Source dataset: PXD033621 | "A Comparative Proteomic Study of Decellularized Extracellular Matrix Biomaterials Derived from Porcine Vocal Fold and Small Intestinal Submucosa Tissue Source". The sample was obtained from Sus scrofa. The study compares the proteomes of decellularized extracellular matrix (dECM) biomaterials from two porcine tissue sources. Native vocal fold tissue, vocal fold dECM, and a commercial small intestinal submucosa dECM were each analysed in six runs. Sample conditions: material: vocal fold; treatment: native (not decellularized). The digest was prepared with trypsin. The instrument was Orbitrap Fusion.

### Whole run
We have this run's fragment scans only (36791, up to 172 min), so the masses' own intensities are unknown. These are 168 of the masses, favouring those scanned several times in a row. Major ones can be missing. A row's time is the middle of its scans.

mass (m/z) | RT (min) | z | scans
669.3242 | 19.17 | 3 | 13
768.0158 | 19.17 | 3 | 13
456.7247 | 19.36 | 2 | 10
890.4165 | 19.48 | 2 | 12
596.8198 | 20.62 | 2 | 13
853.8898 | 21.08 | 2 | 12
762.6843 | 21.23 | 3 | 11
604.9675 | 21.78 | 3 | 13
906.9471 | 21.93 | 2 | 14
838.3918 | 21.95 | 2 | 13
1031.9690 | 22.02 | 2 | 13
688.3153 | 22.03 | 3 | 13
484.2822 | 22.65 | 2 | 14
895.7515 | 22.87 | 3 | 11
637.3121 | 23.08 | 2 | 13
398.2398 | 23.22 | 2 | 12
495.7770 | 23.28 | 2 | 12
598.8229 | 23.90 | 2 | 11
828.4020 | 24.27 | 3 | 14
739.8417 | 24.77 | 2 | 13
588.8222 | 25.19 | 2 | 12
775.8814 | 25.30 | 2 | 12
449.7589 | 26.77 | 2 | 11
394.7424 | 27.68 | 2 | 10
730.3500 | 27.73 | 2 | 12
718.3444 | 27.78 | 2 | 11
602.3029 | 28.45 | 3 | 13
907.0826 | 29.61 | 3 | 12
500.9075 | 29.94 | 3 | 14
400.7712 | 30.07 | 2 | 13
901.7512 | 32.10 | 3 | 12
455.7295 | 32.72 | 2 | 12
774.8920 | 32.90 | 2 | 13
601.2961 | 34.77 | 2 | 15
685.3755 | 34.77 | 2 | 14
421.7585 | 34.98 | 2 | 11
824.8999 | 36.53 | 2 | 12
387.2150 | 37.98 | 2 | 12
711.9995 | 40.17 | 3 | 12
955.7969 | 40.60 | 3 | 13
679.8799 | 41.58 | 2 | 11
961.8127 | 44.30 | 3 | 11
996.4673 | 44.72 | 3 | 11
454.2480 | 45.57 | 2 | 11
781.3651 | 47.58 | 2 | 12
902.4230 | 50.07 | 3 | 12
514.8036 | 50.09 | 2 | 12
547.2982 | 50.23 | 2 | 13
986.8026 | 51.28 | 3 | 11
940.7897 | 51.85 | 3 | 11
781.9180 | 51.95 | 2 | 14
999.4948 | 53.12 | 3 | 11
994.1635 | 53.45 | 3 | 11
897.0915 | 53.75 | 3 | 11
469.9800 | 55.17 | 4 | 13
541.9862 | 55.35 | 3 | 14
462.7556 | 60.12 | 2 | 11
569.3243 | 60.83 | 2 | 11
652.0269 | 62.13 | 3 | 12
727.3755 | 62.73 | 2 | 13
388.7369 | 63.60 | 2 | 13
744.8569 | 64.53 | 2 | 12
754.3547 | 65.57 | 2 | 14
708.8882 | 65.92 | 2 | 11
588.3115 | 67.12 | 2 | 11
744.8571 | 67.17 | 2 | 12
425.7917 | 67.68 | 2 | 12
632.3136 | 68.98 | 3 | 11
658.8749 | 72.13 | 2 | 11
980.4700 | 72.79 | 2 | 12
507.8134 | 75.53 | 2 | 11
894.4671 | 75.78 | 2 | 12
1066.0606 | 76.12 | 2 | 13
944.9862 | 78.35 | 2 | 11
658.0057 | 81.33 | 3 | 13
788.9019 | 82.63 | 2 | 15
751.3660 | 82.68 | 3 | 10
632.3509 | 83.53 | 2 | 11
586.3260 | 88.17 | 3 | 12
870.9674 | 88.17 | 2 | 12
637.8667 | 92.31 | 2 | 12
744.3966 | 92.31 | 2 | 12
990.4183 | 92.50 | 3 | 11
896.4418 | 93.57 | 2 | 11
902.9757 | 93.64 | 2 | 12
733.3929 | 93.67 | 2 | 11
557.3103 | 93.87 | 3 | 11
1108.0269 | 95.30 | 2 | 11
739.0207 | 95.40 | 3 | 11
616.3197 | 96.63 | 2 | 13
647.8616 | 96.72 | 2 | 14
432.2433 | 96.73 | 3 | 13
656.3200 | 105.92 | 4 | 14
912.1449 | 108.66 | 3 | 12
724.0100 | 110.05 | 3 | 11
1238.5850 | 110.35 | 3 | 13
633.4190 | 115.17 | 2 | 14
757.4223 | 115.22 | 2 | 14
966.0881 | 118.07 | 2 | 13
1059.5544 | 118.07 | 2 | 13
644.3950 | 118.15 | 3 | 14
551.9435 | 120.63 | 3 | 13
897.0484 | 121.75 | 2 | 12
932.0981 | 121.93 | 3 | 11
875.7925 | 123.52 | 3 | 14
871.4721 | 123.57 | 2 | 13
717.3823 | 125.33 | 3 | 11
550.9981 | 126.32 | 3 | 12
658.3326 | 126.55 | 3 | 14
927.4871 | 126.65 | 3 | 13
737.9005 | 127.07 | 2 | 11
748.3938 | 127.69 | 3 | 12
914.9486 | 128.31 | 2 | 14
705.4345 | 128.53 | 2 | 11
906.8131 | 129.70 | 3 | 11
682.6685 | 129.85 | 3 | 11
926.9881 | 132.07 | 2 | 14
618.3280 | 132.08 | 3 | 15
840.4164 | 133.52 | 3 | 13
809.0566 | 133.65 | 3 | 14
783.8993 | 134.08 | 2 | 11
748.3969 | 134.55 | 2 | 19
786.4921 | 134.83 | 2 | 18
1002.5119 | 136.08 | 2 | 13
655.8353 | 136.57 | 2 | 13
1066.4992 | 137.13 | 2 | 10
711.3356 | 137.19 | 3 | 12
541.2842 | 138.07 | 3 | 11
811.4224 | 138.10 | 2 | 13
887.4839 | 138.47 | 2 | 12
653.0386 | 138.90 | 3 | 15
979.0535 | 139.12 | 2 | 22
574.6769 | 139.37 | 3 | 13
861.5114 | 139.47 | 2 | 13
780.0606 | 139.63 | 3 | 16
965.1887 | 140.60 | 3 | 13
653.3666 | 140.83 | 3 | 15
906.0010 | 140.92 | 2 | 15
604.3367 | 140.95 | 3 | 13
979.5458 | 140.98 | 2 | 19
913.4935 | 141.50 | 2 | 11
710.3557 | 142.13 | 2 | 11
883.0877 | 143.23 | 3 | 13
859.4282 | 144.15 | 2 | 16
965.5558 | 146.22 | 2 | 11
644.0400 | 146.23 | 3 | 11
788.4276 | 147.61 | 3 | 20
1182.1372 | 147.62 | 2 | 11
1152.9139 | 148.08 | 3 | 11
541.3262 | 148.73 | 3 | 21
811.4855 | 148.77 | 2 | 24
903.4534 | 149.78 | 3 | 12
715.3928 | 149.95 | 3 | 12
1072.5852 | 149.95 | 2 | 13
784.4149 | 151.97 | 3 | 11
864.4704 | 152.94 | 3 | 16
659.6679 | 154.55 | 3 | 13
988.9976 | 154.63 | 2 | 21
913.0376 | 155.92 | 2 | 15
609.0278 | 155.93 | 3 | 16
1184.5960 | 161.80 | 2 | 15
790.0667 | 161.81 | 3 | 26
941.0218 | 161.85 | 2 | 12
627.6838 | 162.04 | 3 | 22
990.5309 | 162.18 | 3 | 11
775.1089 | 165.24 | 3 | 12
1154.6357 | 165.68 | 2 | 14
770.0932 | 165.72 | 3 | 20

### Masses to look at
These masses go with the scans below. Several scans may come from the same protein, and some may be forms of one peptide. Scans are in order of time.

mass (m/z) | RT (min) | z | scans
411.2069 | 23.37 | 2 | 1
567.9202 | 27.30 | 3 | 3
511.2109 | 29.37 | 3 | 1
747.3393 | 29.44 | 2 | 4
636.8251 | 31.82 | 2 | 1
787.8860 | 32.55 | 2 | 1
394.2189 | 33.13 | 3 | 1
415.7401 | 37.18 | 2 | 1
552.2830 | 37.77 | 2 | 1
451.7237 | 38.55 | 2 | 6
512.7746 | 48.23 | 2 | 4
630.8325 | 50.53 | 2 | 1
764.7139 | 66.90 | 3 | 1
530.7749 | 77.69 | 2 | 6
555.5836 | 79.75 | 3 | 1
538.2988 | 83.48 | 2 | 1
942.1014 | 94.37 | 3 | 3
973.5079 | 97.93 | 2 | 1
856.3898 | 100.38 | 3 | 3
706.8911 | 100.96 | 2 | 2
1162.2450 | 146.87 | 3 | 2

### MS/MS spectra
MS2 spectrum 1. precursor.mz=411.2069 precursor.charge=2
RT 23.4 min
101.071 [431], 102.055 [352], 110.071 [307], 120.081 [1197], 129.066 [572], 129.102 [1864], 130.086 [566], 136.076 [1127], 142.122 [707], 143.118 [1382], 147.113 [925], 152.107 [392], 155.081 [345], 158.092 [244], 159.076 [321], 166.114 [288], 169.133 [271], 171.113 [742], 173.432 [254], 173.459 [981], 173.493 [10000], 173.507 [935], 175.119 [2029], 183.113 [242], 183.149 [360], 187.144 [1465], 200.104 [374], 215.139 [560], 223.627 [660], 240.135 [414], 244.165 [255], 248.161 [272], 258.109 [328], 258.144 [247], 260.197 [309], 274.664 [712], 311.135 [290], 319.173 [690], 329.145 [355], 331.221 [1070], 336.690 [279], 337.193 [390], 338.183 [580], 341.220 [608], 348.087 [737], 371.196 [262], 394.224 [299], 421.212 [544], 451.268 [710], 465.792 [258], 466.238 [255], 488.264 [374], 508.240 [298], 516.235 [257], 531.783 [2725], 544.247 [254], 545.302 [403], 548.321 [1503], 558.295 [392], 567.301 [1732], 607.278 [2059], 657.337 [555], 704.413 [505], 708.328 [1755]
Explained peaks:
ion	m/z
y5	607.278
y1-H2O	129.102
y6	708.328
a2	187.144
y1	147.113
y1-NH3	130.086
b2	215.139
y3	421.212
imm E	102.055
y2	260.197
a3	244.165
Putative peptide: LTGEC[Carboxymethyl]LK [fairly high]

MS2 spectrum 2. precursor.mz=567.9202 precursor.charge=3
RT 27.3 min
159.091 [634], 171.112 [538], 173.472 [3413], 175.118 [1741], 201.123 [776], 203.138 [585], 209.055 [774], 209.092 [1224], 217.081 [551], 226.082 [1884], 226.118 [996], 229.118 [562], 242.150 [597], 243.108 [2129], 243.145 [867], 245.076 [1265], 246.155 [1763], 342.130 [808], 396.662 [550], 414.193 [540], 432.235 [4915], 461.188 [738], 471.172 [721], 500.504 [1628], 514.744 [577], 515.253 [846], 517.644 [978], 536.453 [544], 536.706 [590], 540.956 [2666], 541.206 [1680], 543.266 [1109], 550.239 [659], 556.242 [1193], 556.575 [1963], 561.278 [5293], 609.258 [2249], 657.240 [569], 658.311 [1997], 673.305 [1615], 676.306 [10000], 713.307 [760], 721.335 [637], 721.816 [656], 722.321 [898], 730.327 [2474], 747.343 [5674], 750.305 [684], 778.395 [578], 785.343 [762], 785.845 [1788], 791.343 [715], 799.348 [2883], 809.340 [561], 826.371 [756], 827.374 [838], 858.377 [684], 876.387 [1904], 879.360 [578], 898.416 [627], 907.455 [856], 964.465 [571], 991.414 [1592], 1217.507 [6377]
Explained peaks:
ion	m/z
y5	676.306
y10	1217.507
y6	747.343
y4	561.278
y3	432.235
y12++	730.327
y10++	609.258
b2	243.108
y7	876.387
b2-NH3	226.082
y13-NH3++	785.845
y2	246.155
y1	175.118
y11++	673.305
y8	991.414
internal-ED	245.076
y4-H2O	543.266
y12-NH3++ iso1	722.321
internal-NK	243.145
internal-PED	342.130
y13-H2O++	785.343
b7	826.371
internal-PEDE	471.172
y7-H2O	858.377
y12-NH3++	721.816
imm W	159.091
internal-PEDEAD	657.240
b7-NH3	809.340
internal-ED-CO	217.081
Putative peptide: NQNKPEDEADEWAR [high]

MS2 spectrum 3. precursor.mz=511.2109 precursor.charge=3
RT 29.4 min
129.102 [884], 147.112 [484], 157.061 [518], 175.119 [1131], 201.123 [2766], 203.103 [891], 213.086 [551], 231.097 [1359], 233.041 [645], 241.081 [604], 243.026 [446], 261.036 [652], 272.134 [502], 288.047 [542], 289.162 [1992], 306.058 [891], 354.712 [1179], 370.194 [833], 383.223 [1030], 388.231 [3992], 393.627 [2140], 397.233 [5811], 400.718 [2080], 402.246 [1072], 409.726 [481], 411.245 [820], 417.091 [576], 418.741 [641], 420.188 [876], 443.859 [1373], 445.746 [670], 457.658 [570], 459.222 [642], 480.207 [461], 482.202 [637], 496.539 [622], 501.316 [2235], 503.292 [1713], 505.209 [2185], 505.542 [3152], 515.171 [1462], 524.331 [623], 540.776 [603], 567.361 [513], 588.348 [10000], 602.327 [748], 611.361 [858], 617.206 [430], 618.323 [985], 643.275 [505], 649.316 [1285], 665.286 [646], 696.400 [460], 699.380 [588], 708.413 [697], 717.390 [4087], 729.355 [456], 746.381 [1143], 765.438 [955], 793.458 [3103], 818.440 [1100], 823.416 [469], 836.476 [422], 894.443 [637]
Explained peaks:
ion	m/z
p-NH3+++	505.542
p-H2O+++	505.209
y2	289.162
y4	503.292
y11+++	443.859
y6	746.381
y1	175.119
y3	402.246
y5	618.323
y11++	665.286
y12+++	482.202
y2-NH3	272.134
y6-NH3	729.355
Putative peptide: SDSTEIDQDTINR plus a calcium ion in place of two protons (+37.947 Da), site not determined [medium]

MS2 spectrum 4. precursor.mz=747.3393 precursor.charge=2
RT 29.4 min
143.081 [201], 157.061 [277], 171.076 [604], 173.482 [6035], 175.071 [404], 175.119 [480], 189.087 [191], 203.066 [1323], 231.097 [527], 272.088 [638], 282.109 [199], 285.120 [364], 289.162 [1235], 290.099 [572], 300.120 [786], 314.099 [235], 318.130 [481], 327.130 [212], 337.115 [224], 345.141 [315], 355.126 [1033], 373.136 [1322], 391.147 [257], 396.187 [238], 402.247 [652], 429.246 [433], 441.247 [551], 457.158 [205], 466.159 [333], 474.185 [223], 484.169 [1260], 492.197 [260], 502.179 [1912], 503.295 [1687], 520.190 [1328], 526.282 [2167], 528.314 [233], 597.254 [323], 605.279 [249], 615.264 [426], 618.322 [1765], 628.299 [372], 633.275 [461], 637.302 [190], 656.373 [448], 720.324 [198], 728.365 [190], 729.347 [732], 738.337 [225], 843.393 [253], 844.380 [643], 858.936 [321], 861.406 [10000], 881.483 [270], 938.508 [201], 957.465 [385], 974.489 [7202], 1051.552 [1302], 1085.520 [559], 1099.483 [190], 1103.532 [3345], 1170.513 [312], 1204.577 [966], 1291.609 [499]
Explained peaks:
ion	m/z
y7	861.406
y8	974.489
y9	1103.532
b5-H2O	502.179
y5	618.322
y4	503.295
b5	520.190
b2	203.066
b4-H2O	373.136
y2	289.162
y10	1204.577
internal-STE-H2O	300.120
y6-NH3	729.347
y3	402.247
y7-NH3	844.380
b3-H2O	272.088
internal-ST-H2O	171.076
b3	290.099
y9-H2O	1085.520
internal-TE	231.097
y11	1291.609
internal-STE	318.130
y1	175.119
b6	633.275
b6-H2O	615.264
a2	175.071
y8-NH3	957.465
internal-QDT	345.141
a5	492.197
b4	391.147
y7-H2O	843.393
a6	605.279
p-H2O++	738.337
internal-QDT-H2O	327.130
internal-ST	189.087
y6-H2O	728.365
y11-H2O++	637.302
Putative peptide: SDSTEIDQDTINR [high]

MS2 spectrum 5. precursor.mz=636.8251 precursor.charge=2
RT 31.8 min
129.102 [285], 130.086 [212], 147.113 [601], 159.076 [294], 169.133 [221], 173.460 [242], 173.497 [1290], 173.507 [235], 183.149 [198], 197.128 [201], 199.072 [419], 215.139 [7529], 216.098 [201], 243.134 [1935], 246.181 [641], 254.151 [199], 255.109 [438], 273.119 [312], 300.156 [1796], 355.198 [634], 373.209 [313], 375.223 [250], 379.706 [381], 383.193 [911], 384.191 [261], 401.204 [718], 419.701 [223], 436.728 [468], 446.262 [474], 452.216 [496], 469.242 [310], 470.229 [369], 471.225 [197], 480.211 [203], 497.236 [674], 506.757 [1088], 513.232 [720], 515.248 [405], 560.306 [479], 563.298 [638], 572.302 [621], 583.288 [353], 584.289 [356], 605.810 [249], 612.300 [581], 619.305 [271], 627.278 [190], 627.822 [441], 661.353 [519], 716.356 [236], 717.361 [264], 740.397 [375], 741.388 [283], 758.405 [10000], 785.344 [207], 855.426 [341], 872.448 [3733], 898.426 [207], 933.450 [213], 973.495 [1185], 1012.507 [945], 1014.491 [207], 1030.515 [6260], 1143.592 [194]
Explained peaks: none made
Putative peptide: no reliable match

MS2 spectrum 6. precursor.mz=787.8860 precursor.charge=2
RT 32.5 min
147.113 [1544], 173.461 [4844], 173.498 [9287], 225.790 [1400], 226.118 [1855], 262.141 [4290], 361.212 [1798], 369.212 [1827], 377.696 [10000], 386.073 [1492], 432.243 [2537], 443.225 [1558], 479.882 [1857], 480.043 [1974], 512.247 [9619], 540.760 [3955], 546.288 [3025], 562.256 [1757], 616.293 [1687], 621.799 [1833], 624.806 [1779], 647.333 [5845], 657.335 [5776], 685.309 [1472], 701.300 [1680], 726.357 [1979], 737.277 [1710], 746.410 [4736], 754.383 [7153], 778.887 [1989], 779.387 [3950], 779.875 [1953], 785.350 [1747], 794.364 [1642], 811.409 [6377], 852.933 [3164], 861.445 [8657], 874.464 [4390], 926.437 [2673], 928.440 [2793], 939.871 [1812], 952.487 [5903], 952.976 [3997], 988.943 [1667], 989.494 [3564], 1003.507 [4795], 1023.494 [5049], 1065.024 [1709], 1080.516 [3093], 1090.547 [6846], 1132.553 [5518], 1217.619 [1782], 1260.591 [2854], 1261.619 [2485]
Explained peaks:
ion	m/z
y6	647.333
y10	1132.553
y9	1003.507
y7	746.410
y8	874.464
y2	262.141
p-NH3++	779.387
y5	546.288
y11	1260.591
b9	928.440
y4	432.243
p-H2O++	778.887
y11-H2O++	621.799
y3	361.212
b7	701.300
b5	443.225
y1	147.113
Putative peptide: LGGSQEEQVTNAVDK [high]

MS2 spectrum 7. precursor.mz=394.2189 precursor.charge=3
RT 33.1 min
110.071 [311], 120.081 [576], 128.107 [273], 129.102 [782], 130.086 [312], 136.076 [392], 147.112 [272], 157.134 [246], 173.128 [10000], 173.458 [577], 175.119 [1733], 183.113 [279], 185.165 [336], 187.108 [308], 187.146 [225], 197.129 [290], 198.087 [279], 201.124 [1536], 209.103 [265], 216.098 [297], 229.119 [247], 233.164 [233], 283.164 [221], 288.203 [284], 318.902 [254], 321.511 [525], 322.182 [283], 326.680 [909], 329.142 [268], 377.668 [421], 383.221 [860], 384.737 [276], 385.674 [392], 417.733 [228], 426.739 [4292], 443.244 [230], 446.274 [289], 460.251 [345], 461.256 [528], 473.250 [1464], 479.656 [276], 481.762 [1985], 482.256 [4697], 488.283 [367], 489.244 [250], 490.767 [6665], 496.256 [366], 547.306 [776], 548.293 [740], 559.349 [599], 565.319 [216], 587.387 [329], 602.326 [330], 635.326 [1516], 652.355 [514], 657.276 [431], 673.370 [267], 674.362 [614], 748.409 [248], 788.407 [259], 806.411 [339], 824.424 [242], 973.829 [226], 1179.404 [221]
Explained peaks:
ion	m/z
a2	173.128
y8++	490.767
y8-NH3++	482.256
y7++	426.739
y8-H2O++	481.762
y1	175.119
b2	201.124
y5-NH3	635.326
y5++	326.680
y6++	383.221
y9++	547.306
y4-NH3	548.293
imm F	120.081
y5	652.355
internal-QS	216.098
b2-H2O	183.113
internal-QS-H2O	198.087
y6-NH3	748.409
y7-H2O++	417.733
y4++	283.164
y4	565.319
Putative peptide: SLQSISSFRR [high]

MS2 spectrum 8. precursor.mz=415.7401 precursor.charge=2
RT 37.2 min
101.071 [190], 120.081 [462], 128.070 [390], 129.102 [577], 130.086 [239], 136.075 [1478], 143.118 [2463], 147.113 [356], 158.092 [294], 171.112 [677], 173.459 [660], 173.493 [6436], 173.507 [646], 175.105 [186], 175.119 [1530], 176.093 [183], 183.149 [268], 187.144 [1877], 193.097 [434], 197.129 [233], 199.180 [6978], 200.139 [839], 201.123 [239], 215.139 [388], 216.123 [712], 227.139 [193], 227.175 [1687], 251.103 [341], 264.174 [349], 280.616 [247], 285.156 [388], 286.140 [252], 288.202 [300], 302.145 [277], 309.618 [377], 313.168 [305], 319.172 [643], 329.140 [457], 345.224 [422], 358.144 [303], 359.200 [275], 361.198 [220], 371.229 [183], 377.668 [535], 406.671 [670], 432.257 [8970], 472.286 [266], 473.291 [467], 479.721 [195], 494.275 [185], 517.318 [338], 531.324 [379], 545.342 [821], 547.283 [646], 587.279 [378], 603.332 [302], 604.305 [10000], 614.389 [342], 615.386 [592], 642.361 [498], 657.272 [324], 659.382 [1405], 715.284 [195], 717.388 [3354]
Explained peaks:
ion	m/z
y6	604.305
y4	432.257
a2	199.180
y7	717.388
internal-LG-CO	143.118
b2	227.175
y1	175.119
internal-LG	171.112
y5	547.283
y3	319.172
y6-NH3	587.279
y1-NH3	158.092
y3-NH3	302.145
y7++	359.200
internal-LGD	286.140
Putative peptide: ILGDLGSR [high]

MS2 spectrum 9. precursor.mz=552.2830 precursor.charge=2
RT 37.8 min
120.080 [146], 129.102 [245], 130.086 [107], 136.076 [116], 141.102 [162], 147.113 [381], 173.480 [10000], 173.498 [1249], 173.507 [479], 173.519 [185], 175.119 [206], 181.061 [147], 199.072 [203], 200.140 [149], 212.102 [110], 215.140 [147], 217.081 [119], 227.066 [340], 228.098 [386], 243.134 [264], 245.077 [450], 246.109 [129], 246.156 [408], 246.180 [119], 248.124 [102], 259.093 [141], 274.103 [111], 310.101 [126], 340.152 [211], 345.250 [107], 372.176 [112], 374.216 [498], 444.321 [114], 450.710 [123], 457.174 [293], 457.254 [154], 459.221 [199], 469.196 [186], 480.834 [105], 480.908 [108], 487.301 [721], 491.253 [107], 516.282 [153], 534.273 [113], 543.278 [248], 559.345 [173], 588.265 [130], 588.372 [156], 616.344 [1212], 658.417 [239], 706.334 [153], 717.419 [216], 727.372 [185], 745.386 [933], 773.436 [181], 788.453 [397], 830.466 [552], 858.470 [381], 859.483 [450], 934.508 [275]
Explained peaks:
ion	m/z
y8	830.466
y1	147.113
p-H2O++	543.278
y1-H2O	129.102
y6	658.417
y7	773.436
y5	559.345
y9-H2O++	457.254
a3	246.109
y2	246.180
y4	444.321
b3	274.103
y1-NH3	130.086
y3	345.250
Putative peptide: DGTGDVDVVVK [fairly high]

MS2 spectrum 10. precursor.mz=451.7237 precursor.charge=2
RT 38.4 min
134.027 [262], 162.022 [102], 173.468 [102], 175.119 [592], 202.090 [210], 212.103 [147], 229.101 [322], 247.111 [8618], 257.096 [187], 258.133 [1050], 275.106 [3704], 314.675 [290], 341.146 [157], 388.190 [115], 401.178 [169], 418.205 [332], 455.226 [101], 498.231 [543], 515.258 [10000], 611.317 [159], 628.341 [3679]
Explained peaks:
ion	m/z
y4	515.258
a2	247.111
b2	275.106
y5	628.341
y4++	258.133
y1	175.119
y4-NH3	498.231
y3	418.205
y5++	314.675
a1	134.027
b2-H2O	257.096
y3-NH3	401.178
y5-NH3	611.317
internal-PNE	341.146
internal-PN	212.103
b3	388.190
Putative peptide: C[Carboxymethyl]IIPNER [high]

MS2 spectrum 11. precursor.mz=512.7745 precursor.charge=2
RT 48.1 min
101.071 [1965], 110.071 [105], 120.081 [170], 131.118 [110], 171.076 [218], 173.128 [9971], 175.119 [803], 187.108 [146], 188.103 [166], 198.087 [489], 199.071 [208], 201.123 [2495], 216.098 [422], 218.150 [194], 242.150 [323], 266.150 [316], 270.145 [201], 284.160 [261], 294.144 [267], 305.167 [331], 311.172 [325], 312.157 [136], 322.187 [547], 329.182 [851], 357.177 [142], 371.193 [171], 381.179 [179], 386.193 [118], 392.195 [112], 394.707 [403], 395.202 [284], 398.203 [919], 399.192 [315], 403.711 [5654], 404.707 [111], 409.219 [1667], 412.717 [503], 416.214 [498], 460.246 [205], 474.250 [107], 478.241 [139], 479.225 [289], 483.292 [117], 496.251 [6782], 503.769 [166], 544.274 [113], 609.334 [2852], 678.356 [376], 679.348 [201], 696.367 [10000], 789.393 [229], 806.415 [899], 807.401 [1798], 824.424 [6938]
Relative to scan 7, this peptide measures about 156.10 Da lighter. Recurring here: that scan's b2 and y1. Moved by the same mass, divided by the ion's charge: that scan's y4 to 409.219 (y3 here), y5 to 496.251 (y4 here), y8++ to 412.717 (y7++ here).
Explained peaks:
ion	m/z
y6	696.367
a2	173.128
y7	824.424
y4	496.251
y7-H2O++	403.711
y5	609.334
b2	201.123
imm Q	101.071
y7-NH3	807.401
y3	409.219
b4-H2O	398.203
y7-H2O	806.415
b3	329.182
y1	175.119
y2	322.187
y7++	412.717
b4	416.214
internal-QS-H2O	198.087
internal-QS	216.098
y6-H2O	678.356
b3-H2O	311.172
internal-LQ	242.150
y4-NH3	479.225
imm F	120.081
internal-QS-CO	188.103
p-H2O++	503.769
y4-H2O	478.241
b3-NH3	312.157
y3-NH3	392.195
Putative peptide: SLQSISSFR [high]

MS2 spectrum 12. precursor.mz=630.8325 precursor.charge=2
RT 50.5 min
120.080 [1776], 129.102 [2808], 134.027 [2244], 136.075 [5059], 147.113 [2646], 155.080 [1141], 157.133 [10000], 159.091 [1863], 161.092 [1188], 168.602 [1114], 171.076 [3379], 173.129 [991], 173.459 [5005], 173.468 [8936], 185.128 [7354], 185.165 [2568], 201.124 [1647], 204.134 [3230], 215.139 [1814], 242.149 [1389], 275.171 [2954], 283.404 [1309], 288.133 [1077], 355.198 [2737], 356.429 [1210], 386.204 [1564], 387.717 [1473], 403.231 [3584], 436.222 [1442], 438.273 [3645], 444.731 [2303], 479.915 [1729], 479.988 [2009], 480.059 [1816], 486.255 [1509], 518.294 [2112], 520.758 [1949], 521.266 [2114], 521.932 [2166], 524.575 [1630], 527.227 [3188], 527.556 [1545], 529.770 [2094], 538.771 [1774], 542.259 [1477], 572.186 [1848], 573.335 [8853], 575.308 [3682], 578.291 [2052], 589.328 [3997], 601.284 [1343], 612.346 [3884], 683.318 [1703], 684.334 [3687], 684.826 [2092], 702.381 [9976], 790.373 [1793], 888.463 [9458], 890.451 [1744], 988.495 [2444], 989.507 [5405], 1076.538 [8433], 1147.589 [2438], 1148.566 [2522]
Explained peaks:
ion	m/z
a2	157.133
y7	702.381
y8	888.463
y6	573.335
y10	1076.538
b2	185.128
y9	989.507
y4	403.231
y2	204.134
y3	275.171
y1-H2O	129.102
b4-H2O	355.198
y1	147.113
y8++	444.731
y10-H2O++	529.770
imm W	159.091
y10++	538.771
y4-NH3	386.204
y9-H2O++	486.255
y8-NH3++	436.222
internal-IQ	242.149
internal-TW	288.133
Putative peptide: LASTWEGIQAGK [high]

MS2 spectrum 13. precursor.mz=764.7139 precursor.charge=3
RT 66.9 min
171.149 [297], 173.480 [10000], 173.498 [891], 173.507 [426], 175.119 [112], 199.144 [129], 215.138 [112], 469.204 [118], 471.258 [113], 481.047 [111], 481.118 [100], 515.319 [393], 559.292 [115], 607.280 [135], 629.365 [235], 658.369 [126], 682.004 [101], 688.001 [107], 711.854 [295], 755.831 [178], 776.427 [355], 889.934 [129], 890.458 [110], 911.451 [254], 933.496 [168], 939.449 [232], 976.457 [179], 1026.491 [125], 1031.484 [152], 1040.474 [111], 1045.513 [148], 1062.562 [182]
Explained peaks:
ion	m/z
y5	515.319
y7	776.427
a2	171.149
y16++	911.451
y6	629.365
b10	939.449
y9	1062.562
b2	199.144
b5	471.258
Putative peptide: VVANSPANADYQER[Deamidated]FNPSALK [very low]

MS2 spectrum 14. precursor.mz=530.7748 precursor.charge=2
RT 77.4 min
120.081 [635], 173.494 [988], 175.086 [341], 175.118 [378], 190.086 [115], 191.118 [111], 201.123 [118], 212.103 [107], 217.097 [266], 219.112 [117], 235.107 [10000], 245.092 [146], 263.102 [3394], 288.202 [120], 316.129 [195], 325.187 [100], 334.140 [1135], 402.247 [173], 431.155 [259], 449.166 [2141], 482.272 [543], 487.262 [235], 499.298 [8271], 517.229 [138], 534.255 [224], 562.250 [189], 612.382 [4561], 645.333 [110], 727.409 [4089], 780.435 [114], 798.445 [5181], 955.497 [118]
Explained peaks:
ion	m/z
a2	235.107
y4	499.298
y7	798.445
y5	612.382
y6	727.409
b2	263.102
b4	449.166
b3	334.140
imm F	120.081
y4-NH3	482.272
y1	175.118
b4-H2O	431.155
a5	534.255
b3-H2O	316.129
b5	562.250
y3	402.247
b2-H2O	245.092
y2	288.202
internal-FA	219.112
y7-H2O	780.435
internal-FA-CO	191.118
internal-PN	212.103
internal-IPN	325.187
Putative peptide: DFADIPNLR [high]

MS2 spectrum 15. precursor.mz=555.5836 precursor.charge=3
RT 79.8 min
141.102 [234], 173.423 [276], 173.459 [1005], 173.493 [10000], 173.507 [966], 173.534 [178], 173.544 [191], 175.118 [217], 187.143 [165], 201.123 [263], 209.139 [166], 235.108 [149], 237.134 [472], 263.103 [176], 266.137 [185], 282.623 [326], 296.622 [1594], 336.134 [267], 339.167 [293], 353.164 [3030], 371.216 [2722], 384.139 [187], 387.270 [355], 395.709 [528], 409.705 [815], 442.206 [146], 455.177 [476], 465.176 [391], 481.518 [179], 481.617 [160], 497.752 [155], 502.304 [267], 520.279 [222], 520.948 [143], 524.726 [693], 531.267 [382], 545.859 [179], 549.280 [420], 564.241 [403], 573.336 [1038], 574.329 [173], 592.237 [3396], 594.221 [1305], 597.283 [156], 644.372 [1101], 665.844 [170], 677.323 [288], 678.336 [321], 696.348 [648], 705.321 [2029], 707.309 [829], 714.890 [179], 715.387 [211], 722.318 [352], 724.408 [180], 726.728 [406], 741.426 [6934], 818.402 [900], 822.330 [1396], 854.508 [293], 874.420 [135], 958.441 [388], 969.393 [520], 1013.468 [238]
Explained peaks:
ion	m/z
y6	822.330
y4	594.221
y5	707.309
b7	696.348
y7	969.393
b2	237.134
b6	549.280
y3	465.176
b9	958.441
b6-H2O	531.267
b7-H2O	678.336
y2	336.134
y1	175.118
b6-H2O++	266.137
a2	209.139
Putative peptide: HVPGASFFDIEEC[Carboxymethyl]R [high]

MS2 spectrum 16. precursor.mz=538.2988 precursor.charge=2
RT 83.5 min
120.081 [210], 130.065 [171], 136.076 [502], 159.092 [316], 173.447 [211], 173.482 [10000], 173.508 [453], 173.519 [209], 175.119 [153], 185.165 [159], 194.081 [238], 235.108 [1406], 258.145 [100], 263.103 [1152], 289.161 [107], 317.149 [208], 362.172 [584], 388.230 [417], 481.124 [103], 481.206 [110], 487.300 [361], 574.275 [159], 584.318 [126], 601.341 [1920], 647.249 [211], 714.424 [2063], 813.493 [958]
Explained peaks:
ion	m/z
y6	714.424
y5	601.341
a2	235.108
b2	263.103
y7	813.493
b3	362.172
y3	388.230
y4	487.300
imm F	120.081
y1	175.119
y5-NH3	584.318
y2	289.161
Putative peptide: N[Deamidated]FVINVVNR [high]

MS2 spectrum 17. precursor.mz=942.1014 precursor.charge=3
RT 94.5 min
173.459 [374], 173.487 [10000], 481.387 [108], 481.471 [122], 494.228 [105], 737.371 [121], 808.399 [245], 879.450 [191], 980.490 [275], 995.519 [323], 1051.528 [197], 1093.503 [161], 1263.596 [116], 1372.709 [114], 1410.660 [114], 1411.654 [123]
Explained peaks:
ion	m/z
y10	980.490
y8	808.399
y11	1051.528
y9	879.450
b9	1093.503
y7	737.371
Putative peptide: EKLC[Carboxymethyl]YVALDFEQEM[Oxidation]ATAASSSSLEK [fairly high]

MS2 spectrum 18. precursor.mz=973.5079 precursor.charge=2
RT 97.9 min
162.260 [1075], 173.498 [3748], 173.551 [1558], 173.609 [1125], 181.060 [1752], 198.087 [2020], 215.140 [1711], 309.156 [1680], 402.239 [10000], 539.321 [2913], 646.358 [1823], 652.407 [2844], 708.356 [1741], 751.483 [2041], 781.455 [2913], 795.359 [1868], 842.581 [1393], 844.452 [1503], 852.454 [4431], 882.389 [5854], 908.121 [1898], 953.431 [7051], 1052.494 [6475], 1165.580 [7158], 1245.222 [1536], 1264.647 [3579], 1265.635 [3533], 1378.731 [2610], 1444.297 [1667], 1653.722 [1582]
Explained peaks:
ion	m/z
y4	402.239
y11	1165.580
y9	953.431
y10	1052.494
y8	882.389
y17++	852.454
y12	1264.647
internal-PAGTLV	539.321
b8	781.455
y7	795.359
a2	215.140
Putative peptide: EIPAGTLVLVASYDDPGTK [fairly high]

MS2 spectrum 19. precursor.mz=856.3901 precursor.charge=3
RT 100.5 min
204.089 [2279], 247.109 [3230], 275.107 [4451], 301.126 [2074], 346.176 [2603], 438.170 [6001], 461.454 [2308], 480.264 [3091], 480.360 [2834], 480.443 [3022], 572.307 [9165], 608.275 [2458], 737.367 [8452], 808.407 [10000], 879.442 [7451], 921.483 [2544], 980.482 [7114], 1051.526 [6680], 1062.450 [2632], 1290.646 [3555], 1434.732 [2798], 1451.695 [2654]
Relative to scan 17, the neutral mass is about 257.13 Da lighter. The peaks in common include that scan's y7, y8, y9, y10 and y11.
Explained peaks:
ion	m/z
y8	808.407
y7	737.367
y9	879.442
y10	980.482
y11	1051.526
b3	438.170
b2	275.107
a2	247.109
b5	608.275
Putative peptide: LC[Carboxymethyl]YVALDFEQEM[Oxidation]ATAASSSSLEK [fairly high]

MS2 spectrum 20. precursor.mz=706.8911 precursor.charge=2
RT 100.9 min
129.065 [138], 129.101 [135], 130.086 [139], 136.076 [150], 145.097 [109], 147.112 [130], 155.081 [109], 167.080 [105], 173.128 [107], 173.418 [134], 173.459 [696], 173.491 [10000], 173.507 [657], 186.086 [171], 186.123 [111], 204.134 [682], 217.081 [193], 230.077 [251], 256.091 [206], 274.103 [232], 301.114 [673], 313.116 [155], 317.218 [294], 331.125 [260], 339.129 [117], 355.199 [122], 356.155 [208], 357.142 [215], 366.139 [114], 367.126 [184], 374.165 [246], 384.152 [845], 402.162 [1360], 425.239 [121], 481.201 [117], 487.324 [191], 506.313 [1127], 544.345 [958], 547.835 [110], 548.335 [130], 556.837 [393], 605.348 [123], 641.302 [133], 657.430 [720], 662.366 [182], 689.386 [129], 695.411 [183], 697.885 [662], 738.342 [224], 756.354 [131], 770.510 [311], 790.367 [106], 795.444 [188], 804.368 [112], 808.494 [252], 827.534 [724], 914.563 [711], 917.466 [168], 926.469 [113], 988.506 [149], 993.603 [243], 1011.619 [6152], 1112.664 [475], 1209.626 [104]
Explained peaks:
ion	m/z
y11	1011.619
b5	402.162
y11++	506.313
y6	544.345
b5-H2O	384.152
y9	827.534
y7	657.430
y10	914.563
y2	204.134
b4	301.114
p-H2O++	697.885
y12	1112.664
y12++	556.837
y8	770.510
y3	317.218
internal-GGN[Deamidated]T	331.125
internal-GGN[Deamidated]	230.077
a5	374.165
y11-H2O	993.603
internal-GN[Deamidated]T	274.103
b9-H2O	738.342
internal-GN[Deamidated]T-H2O	256.091
internal-N[Deamidated]T	217.081
y5	487.324
y15-H2O++	662.366
b3	186.086
y1-NH3	130.086
b2	129.065
y1-H2O	129.101
b9	756.354
y12-H2O++ iso1	548.335
y1	147.112
y13-H2O++	605.348
internal-PSGL	355.199
b6-H2O	481.201
y2-H2O	186.123
y12-H2O++	547.835
Putative peptide: AGGN[Deamidated]TPSGLLGGLLGK [high]

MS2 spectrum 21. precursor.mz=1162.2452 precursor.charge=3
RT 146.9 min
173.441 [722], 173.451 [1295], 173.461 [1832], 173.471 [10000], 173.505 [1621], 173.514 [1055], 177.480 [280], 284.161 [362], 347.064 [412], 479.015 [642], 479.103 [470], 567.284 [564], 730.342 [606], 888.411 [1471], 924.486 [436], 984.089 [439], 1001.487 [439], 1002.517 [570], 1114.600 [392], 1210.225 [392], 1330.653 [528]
Explained peaks:
ion	m/z
y7	888.411
y5	730.342
y4	567.284
y11	1330.653
y8	1001.487
y9	1114.600
Putative peptide: IVTGQAQDLGDTTTLEDPSVISEILSAYQEYK [low]

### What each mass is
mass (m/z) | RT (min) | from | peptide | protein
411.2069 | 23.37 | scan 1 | LTGEC[Carboxymethyl]LK | LAMC1
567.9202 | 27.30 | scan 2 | NQNKPEDEADEWAR | LIM domain binding 3 (A0A8D2C6K9)
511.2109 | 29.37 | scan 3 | SDSTEIDQDTINR, carrying a calcium ion in place of two protons (+37.947 Da) at an undetermined site (uncertain) | Collagen alpha-2(VI) chain (A0A480W6C8), if the peptide is right
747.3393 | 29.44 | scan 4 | SDSTEIDQDTINR | Collagen alpha-2(VI) chain (A0A480W6C8)
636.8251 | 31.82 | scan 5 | no label | -
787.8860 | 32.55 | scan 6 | LGGSQEEQVTNAVDK | TALDO1
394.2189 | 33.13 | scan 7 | SLQSISSFRR | Collagen alpha-2(VI) chain (A0A480W6C8)
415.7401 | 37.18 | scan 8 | ILGDLGSR | ITIH4
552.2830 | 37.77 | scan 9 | DGTGDVDVVVK | Acetyl-coenzyme A synthetase (A0A480WRN0)
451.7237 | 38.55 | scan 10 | C[Carboxymethyl]IIPNER | Myosin-6 (A0A8D1Y1Z4)
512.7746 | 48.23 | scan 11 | SLQSISSFR | Collagen alpha-2(VI) chain (A0A480W6C8)
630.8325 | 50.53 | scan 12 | LASTWEGIQAGK | TALDO1
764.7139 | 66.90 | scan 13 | VVANSPANADYQER[Deamidated]FNPSALK (only a guess) | LIM domain binding 3 (A0A8D2C6K9), if the peptide is right
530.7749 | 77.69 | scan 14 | DFADIPNLR | OGN
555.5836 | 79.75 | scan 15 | HVPGASFFDIEEC[Carboxymethyl]R | TST
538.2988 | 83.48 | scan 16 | N[Deamidated]FVINVVNR | Collagen alpha-2(VI) chain (A0A480W6C8)
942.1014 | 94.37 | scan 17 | EKLC[Carboxymethyl]YVALDFEQEM[Oxidation]ATAASSSSLEK | ACTB
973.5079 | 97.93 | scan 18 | EIPAGTLVLVASYDDPGTK | FAM3D
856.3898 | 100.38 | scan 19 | LC[Carboxymethyl]YVALDFEQEM[Oxidation]ATAASSSSLEK | ACTB
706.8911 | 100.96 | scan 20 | AGGN[Deamidated]TPSGLLGGLLGK | BPIFA1
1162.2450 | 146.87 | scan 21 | IVTGQAQDLGDTTTLEDPSVISEILSAYQEYK (uncertain) | Acetyl-coenzyme A synthetase (A0A480WRN0), if the peptide is right

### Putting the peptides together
- Scans 4, 7, 11 and 16: 4 peptides of Collagen alpha-2(VI) chain (A0A480W6C8). These scans cover residues 129-138, 229-241 and 644-652 of its 1027 residues. Scan 3 may belong here too.
- Scans 6 and 12: 2 peptides of Transaldolase (TALDO1, Q29593). These scans cover residues 72-86 and 143-154 of its 337 residues.
- Scans 17 and 19: 2 peptides of Actin, cytoplasmic 1 (ACTB, Q6QAQ1). These scans cover residues 214-238 of its 375 residues.